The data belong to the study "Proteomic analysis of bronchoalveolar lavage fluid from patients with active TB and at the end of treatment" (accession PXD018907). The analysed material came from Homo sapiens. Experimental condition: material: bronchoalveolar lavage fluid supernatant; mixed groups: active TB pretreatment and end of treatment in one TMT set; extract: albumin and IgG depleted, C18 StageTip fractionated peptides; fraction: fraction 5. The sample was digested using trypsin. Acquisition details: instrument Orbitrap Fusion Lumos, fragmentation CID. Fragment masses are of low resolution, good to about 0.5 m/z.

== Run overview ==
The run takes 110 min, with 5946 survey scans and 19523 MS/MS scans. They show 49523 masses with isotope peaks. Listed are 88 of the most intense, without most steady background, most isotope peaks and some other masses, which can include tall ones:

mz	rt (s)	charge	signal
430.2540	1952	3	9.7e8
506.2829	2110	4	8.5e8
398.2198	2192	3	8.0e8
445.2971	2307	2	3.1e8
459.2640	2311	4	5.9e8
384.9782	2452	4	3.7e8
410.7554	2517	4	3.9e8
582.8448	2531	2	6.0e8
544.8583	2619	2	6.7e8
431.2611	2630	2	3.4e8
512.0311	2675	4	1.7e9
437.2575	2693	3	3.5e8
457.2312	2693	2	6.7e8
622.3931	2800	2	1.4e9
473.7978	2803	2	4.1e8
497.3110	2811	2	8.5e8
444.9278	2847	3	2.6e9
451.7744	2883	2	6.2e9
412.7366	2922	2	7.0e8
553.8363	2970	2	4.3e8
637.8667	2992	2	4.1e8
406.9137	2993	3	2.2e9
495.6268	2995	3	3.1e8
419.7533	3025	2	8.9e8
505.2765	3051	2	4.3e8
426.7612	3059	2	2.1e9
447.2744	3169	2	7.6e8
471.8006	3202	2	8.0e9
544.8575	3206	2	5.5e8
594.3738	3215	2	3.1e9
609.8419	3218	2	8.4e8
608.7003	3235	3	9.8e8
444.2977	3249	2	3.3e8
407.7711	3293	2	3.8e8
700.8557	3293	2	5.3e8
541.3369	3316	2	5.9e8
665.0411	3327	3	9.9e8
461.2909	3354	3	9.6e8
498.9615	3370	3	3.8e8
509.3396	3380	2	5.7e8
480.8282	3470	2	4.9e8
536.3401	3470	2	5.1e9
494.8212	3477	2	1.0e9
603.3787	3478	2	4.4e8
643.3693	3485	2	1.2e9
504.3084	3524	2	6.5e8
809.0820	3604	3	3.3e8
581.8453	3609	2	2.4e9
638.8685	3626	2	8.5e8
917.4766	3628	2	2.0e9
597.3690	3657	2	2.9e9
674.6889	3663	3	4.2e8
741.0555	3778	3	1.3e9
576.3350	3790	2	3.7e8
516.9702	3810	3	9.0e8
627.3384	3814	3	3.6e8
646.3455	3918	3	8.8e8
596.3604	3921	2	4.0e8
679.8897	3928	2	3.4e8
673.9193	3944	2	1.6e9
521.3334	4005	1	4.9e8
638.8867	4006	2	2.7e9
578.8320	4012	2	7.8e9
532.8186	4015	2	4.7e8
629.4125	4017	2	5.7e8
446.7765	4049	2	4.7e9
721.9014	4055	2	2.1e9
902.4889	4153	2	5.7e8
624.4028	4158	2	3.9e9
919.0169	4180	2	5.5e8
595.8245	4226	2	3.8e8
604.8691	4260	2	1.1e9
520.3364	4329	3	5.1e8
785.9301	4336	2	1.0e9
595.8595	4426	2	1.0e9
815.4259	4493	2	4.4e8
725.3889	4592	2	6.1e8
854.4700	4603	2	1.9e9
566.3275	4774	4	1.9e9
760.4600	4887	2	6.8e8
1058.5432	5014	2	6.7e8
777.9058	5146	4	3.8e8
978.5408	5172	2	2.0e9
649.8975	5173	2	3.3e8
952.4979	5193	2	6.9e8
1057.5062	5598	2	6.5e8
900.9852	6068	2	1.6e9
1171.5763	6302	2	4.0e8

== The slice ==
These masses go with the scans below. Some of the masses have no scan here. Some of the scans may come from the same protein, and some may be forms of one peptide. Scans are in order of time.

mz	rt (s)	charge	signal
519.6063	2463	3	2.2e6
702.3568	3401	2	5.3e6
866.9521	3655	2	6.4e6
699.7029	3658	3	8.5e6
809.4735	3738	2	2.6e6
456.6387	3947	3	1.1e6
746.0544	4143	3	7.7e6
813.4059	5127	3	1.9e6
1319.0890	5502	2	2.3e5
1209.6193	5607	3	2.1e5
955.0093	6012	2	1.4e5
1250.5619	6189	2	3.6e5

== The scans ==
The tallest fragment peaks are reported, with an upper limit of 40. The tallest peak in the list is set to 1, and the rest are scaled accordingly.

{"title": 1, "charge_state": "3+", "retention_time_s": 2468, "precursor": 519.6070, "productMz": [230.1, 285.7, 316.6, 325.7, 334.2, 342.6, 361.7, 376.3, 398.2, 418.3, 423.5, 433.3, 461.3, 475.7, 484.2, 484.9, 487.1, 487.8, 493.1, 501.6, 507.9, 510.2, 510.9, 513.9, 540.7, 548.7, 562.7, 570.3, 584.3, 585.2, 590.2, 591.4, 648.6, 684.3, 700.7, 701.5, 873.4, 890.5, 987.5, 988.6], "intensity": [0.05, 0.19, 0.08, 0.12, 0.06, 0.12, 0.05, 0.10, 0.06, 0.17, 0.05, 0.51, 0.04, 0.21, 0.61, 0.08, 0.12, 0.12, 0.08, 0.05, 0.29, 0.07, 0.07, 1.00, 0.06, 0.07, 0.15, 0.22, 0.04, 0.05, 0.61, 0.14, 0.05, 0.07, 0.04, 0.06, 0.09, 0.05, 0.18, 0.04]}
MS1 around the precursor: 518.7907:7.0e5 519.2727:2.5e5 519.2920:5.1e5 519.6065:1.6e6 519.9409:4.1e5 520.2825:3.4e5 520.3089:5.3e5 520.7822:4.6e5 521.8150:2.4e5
Proposed peptide: [TMT6plex]-C[Carbamidomethyl]AEPWNHGK[TMT6plex]
Confidence: 99%
Next best: none found
Ions assigned: precursor-H2O³⁺ (513.9) | y6²⁺ (484.2) | b3 (590.2) | y2 (433.3) | y3 (570.3) | y3²⁺ (285.7) | b6 (987.5) | b7²⁺ (562.7) | y4²⁺ (342.6) | y1 (376.3) | b5 (873.4) | y4 (684.3) | y7²⁺ (548.7) | b6 M+1 (988.6) | y8²⁺ (584.3) | b2 (461.3)

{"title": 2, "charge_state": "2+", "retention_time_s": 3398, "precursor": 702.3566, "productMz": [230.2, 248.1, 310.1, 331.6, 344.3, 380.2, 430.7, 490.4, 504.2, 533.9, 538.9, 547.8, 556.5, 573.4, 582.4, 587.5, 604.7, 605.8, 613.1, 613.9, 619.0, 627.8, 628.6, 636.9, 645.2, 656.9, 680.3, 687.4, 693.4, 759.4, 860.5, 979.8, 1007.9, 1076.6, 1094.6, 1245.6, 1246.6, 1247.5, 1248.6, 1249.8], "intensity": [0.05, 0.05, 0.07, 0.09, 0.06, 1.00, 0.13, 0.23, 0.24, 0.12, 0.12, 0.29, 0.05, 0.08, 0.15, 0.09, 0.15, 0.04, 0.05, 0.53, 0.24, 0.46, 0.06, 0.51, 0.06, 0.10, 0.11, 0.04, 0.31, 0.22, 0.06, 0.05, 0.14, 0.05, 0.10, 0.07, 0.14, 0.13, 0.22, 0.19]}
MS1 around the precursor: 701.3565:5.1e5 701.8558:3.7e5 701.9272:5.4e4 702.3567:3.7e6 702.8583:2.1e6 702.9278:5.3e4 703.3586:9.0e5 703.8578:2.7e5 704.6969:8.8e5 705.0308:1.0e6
Proposed peptide: [TMT6plex]-K[TMT6plex]GDTFSC[Carbamidomethyl]M
Confidence: 99%
Next best: none found
Ions assigned: b7²⁺ (627.8) | precursor-H2O²⁺ (693.4) | b6²⁺ (547.8) | b5²⁺ (504.2) | b3 (759.4) | b6 (1094.6) | b1 (587.5) | y2 (310.1) | y5 (645.2) | b4 (860.5) | b6-H2O (1076.6)

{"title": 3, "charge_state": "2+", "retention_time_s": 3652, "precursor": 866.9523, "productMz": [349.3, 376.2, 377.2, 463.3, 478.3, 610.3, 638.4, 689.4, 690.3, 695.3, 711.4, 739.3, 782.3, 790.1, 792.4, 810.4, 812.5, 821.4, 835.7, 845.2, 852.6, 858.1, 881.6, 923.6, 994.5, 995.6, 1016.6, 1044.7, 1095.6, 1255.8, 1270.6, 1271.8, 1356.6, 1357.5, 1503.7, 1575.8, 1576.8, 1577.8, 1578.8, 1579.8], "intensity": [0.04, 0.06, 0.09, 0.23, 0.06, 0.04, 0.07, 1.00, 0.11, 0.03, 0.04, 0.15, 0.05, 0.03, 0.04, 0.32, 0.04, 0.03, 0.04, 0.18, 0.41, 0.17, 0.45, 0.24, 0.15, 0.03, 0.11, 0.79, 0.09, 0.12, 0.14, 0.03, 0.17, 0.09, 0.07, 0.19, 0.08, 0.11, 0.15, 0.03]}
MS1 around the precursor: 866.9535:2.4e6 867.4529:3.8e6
Proposed peptide: [TMT6plex]-FTC[Carbamidomethyl]TAAYPESK[TMT6plex]
Confidence: 99%
Next best: none found
Ions assigned: y4 (689.4) | b6 (881.6) | y5 (852.6) | b5 (810.4) | y6 (923.6) | y2 (463.3) | y10 (1356.6) | precursor-H2O²⁺ (858.1) | y7 (994.5) | b4 (739.3) | b9 (1270.6) | y9 (1255.8) | y4 M+1 (690.3) | b1 (377.2) | y8 (1095.6) | b3 (638.4) | y1 (376.2) | b2 (478.3) | b5-H2O (792.4) | a1 (349.3) | a3 (610.3) | a4 (711.4) | y7 M+1 (995.6) | b9 M+1 (1271.8)

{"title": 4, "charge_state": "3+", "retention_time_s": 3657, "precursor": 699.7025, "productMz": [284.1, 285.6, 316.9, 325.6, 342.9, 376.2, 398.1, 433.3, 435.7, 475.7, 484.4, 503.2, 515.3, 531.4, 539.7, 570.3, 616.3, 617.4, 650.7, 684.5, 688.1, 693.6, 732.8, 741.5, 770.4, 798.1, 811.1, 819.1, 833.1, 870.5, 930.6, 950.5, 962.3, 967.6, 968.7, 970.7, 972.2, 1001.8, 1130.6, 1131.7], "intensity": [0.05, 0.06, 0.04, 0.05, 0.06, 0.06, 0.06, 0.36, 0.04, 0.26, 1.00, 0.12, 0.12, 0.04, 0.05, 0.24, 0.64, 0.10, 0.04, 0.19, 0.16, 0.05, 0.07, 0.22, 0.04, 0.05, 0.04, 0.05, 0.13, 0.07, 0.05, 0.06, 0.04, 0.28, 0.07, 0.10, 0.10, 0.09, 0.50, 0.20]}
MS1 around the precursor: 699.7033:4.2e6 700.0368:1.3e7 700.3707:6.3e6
Relative to scan 1, the neutral mass is about 540.29 Da heavier. Recurring here: scan 1's y2, y3, y3²⁺, y4²⁺ and y6²⁺. Moved by the same mass, divided by the ion's charge: scan 1's b3 to 1130.6 (b9 here), b7²⁺ to 833.1 (b13²⁺ here).
Proposed peptide: [TMT6plex]-SSVLPGC[Carbamidomethyl]AEPWNHGK[TMT6plex]
Confidence: 99%
Next best: none found
Ions assigned: y6²⁺ (484.4) | b4 (616.3) | b9 (1130.6) | y2 (433.3) | y6 (967.6) | y3 (570.3) | y11²⁺ (741.5) | b9 M+1 (1131.7) | y4 or y10-NH3²⁺ (684.5) | b13²⁺ (833.1) | b3 (503.2) | b4 M+1 (617.4) | y6 M+1 (968.7) | y5 (870.5) | y6-NH3 (950.5) | y3²⁺ (285.6) | y4²⁺ (342.9) | b7 (930.6) | y12²⁺ (798.1) | b6 (770.4) | y5²⁺ (435.7)

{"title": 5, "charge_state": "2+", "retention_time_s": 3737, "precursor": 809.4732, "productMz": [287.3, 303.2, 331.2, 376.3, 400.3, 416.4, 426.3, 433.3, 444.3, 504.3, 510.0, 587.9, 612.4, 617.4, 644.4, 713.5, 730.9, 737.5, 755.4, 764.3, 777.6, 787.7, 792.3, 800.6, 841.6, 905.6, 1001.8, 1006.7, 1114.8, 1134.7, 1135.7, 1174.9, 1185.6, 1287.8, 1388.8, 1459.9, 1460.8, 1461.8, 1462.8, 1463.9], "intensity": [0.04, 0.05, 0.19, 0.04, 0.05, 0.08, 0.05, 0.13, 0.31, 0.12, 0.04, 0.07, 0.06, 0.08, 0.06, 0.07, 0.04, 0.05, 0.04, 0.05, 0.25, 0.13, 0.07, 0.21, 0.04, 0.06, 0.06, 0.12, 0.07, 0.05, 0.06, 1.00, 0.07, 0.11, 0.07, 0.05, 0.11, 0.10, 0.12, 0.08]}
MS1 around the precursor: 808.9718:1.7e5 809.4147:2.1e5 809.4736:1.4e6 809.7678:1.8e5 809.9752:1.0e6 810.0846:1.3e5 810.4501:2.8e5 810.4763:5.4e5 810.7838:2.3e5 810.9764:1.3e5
Proposed peptide: [TMT6plex]-TLPATQC[Carbamidomethyl]LAGK[TMT6plex]
Confidence: 99%
Next best: none found
Ions assigned: y9 (1174.9) | b2 (444.3) | y5 (777.6) | precursor-H2O²⁺ (800.6) | b1 (331.2) | y2 (433.3) | y7 (1006.7) | y3 (504.3) | y10 (1287.8) | y4 (617.4) | a2 or y2-NH3 (416.4) | b5 (713.5) | y9²⁺ (587.9) | b8 (1114.8) | b9 (1185.6) | y6 (905.6) | b4 (612.4) | b7 (1001.8) | y10²⁺ (644.4) | b2-H2O (426.3) | a1 (303.2) | b6 (841.6) | y1 (376.3)

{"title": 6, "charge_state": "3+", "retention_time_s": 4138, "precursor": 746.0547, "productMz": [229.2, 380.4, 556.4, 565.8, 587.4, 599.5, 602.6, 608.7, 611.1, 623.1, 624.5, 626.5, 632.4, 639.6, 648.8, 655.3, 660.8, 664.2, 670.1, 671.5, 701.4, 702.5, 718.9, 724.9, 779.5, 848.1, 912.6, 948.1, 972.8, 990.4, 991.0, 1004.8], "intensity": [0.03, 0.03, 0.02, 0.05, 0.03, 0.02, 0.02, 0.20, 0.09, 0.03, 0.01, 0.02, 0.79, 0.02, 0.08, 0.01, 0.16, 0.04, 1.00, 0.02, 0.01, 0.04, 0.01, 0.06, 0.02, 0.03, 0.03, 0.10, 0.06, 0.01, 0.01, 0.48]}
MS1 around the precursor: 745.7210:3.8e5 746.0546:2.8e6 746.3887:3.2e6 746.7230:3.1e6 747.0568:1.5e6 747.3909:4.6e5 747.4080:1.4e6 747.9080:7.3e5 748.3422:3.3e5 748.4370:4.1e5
Proposed peptide: [TMT6plex]-K[TMT6plex]GDTFSC[Carbamidomethyl]M[Oxidation]VGHEALPL
Confidence: 99%
Next best: none found
Ions assigned: b14³⁺ (670.1) | b13³⁺ (632.4) | b14²⁺ (1004.8) | b12³⁺ (608.7) | b13²⁺ (948.1) | b11³⁺ (565.8) | b15³⁺ (702.5) | b3²⁺ (380.4) | y2 (229.2) | b11²⁺ (848.1) | b12²⁺ (912.6) | b1 (587.4) | b2-H2O (626.5)

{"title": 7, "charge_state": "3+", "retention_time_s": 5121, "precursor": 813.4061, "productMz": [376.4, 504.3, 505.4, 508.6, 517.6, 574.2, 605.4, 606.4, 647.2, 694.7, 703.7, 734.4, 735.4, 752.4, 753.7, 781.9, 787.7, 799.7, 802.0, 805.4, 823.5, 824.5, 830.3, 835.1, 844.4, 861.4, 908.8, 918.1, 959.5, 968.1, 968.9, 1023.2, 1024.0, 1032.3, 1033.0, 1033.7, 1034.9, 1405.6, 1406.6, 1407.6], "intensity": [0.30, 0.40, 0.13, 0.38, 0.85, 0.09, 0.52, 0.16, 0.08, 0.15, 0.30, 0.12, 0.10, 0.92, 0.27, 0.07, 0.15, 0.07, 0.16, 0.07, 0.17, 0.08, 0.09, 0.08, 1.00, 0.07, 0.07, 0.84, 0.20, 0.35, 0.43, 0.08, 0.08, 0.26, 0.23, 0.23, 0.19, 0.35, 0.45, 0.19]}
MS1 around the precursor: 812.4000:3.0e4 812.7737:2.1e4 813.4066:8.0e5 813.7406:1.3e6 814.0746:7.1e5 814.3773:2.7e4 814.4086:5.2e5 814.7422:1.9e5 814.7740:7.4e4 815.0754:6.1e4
Proposed peptide: GDTFSC[Carbamidomethyl]MVGHEALPLAFTQK[TMT6plex]
Confidence: 90%
Next best: none found
Ions assigned: y4 (752.4) | y7²⁺ (517.6) | y3 (605.4) | y2 (504.3) | b13 (1405.6) | b18²⁺ (968.1) | y1 (376.4) | b13²⁺ (703.7) | b19²⁺ (1032.3) | y7 (1033.7) | y7 M+1 (1034.9) | y5 (823.5) | y3 M+1 (606.4) | y2 M+1 (505.4) | y4-H2O (734.4) | y8²⁺ (574.2) | y5 M+1 (824.5) | b12²⁺ (647.2) | b19-H2O²⁺ (1023.2) | b16-H2O²⁺ (835.1) | y5-H2O (805.4)

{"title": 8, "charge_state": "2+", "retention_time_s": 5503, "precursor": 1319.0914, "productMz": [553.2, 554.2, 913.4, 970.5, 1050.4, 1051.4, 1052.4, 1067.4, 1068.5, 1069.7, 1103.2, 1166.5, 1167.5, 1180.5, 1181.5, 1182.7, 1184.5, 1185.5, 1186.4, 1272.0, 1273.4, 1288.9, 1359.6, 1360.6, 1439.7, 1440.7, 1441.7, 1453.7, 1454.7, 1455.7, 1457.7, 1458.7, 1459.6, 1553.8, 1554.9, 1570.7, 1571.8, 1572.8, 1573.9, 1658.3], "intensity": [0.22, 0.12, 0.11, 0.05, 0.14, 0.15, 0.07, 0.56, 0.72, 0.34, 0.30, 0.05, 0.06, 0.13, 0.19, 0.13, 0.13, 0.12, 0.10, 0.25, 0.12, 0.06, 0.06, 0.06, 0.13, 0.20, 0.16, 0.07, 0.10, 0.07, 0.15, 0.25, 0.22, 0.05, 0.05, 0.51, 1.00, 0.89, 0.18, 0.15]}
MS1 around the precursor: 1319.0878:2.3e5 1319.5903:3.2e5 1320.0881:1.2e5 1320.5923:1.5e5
Proposed peptide: [TMT6plex]-DLC[Carbamidomethyl]GC[Carbamidomethyl]YSVSSVLPGC[Carbamidomethyl]AEPWNH
Confidence: 90%
Next best: none found
Ions assigned: y9 (1067.4) | b12 (1570.7) | y4 (553.2) | b11-NH3 (1440.7) | b11-NH3 M+1 (1441.7) | b11 (1457.7) | y9-NH3 (1050.4) | y10 (1180.5) | b8 (1184.5) | b11-H2O (1439.7) | b8 M+1 (1185.5) | y7 (913.4) | y13 (1453.7) | b8-NH3 (1167.5) | b12-NH3 M+1 (1554.9) | b12-NH3 (1553.8) | b8-H2O (1166.5)

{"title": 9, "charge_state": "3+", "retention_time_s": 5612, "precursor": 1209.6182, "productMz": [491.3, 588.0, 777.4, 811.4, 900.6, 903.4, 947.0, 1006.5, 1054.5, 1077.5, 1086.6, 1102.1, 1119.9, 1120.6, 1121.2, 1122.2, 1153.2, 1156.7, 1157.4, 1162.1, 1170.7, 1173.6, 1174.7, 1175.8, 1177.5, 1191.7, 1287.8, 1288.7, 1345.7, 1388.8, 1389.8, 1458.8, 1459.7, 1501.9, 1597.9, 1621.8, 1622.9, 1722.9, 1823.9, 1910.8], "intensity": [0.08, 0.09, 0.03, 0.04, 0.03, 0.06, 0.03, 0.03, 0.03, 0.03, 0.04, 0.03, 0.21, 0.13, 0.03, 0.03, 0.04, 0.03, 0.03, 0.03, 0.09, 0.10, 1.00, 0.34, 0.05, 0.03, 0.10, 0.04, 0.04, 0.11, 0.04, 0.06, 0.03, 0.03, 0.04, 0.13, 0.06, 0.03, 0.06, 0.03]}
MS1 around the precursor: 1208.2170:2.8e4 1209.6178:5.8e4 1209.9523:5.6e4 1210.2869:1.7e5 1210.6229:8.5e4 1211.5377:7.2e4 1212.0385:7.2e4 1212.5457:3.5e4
Against scan 5, this peptide measures about 2008.90 Da heavier. Recurring here: that scan's y5, y7, y9, y9²⁺ and y10.
Proposed peptide: [TMT6plex]-NFPPSQDASGDLYTTSSQLTLPATQC[Carbamidomethyl]LAGK[TMT6plex]
Confidence: 99%
Next best: none found
Ions assigned: y9 (1174.7) | y9 M+1 (1175.8) | b19²⁺ (1119.9) | b13 (1621.8) | y11 (1388.8) | b9 (1173.6) | y10 (1287.8) | b20²⁺ (1170.7) | y9²⁺ (588.0) | b2 (491.3) | b13 M+1 (1622.9) | b12 (1458.8) | b15 (1823.9) | b15-H2O²⁺ (903.4) | b11 (1345.7) | b8 (1086.6) | y11 M+1 (1389.8) | b13²⁺ (811.4) | y10 M+1 (1288.7) | b28²⁺ (1597.9) | b6 (900.6) | b18-H2O²⁺ (1054.5) | b12 M+1 (1459.7) | y12 (1501.9) | y7 (1006.5) | b16-H2O²⁺ (947.0) | b16 (1910.8) | y5 (777.4) | b14 (1722.9) | y8 (1077.5)

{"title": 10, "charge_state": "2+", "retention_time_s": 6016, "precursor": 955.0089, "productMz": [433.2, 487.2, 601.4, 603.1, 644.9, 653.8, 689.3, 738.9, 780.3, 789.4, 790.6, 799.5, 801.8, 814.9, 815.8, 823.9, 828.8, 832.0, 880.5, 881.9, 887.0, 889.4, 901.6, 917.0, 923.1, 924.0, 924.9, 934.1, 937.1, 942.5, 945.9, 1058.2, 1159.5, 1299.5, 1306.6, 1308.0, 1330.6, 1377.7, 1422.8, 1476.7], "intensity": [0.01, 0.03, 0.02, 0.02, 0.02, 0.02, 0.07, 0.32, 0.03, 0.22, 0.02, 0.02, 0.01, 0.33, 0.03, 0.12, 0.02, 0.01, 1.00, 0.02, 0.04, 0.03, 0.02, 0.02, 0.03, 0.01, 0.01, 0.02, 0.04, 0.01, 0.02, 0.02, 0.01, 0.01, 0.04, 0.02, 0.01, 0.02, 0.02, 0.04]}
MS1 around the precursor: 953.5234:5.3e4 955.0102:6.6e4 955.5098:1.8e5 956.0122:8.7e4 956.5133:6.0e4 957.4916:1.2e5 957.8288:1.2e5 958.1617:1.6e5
Proposed peptide: [TMT6plex]-QEPSQGTTTFAVTSIL
Confidence: 90%
Next best: none found
Ions assigned: b13²⁺ (789.4) | b10 (1306.6) | b12 (1476.7) | b2 (487.2) | precursor-H2O²⁺ (945.9) | b5 (799.5) | b11 (1377.7) | y4 (433.2) | b9 (1159.5)

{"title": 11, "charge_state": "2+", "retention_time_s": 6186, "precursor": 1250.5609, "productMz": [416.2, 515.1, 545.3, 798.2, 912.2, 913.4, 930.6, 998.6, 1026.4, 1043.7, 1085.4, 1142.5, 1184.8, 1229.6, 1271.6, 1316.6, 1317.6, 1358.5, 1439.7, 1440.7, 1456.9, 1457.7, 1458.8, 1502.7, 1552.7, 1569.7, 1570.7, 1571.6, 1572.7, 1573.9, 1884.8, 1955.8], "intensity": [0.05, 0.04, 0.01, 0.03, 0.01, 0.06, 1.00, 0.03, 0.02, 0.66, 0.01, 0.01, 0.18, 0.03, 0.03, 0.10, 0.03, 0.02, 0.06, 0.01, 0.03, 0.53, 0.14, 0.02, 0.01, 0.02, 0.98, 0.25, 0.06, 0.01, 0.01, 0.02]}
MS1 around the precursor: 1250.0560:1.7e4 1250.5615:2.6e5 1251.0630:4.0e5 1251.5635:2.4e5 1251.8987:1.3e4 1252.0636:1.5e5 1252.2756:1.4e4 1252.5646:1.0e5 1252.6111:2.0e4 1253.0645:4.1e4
Compared with scan 8, this peptide measures about 137.06 Da lighter. Shared peaks include scan 8's b8, b11 and b12. Moved by the same mass: that scan's y4 to 416.2 (y3 here), y9 to 930.6 (y8 here), y10 to 1043.7 (y9 here), y13 to 1316.6 (y12 here).
Proposed peptide: [TMT6plex]-DLC[Carbamidomethyl]GC[Carbamidomethyl]YSVSSVLPGC[Carbamidomethyl]AEPWN
Confidence: 99%
Next best: none found
Ions assigned: y8 (930.6) | b12 (1570.7) | y9 (1043.7) | b11 (1457.7) | b12 M+1 (1571.6) | b8 (1184.8) | b11 M+1 (1458.8) | y12 (1316.6) | y8-NH3 (913.4) | b11-H2O (1439.7) | y3 (416.2) | b6 (998.6) | b9 (1271.6) | y12 M+1 (1317.6) | y11 (1229.6) | y9-NH3 (1026.4) | b10 (1358.5) | b16 (1955.8) | y4 (545.3) | b7 (1085.4) | b15 (1884.8) | b12-H2O (1552.7) | b11-H2O M+1 (1440.7)

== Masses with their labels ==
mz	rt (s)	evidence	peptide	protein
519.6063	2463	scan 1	[TMT6plex]-C[Carbamidomethyl]AEPWNHGK[TMT6plex]	IGHA1
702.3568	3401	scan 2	[TMT6plex]-K[TMT6plex]GDTFSC[Carbamidomethyl]M	IGHA1
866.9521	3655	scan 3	[TMT6plex]-FTC[Carbamidomethyl]TAAYPESK[TMT6plex]	IGHA1
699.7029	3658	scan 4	[TMT6plex]-SSVLPGC[Carbamidomethyl]AEPWNHGK[TMT6plex]	IGHA1
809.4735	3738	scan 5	[TMT6plex]-TLPATQC[Carbamidomethyl]LAGK[TMT6plex]	IGHA1
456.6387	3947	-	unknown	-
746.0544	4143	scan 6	[TMT6plex]-K[TMT6plex]GDTFSC[Carbamidomethyl]M[Oxidation]VGHEALPL	IGHA1
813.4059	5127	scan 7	GDTFSC[Carbamidomethyl]MVGHEALPLAFTQK[TMT6plex]	IGHA1
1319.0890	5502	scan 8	[TMT6plex]-DLC[Carbamidomethyl]GC[Carbamidomethyl]YSVSSVLPGC[Carbamidomethyl]AEPWNH	IGHA1
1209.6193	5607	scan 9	[TMT6plex]-NFPPSQDASGDLYTTSSQLTLPATQC[Carbamidomethyl]LAGK[TMT6plex]	IGHA1
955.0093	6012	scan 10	[TMT6plex]-QEPSQGTTTFAVTSIL	IGHA1
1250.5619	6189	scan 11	[TMT6plex]-DLC[Carbamidomethyl]GC[Carbamidomethyl]YSVSSVLPGC[Carbamidomethyl]AEPWN	IGHA1

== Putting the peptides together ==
- Scans 1, 2, 3, 4, 5, 6, 7, 8, 9, 10 and 11: 11 peptides of Immunoglobulin heavy constant alpha 1 (IGHA1, P01876). These scans cover residues 52-81, 178-200, 202-212, 283-298 and 307-327 of its 398 residues.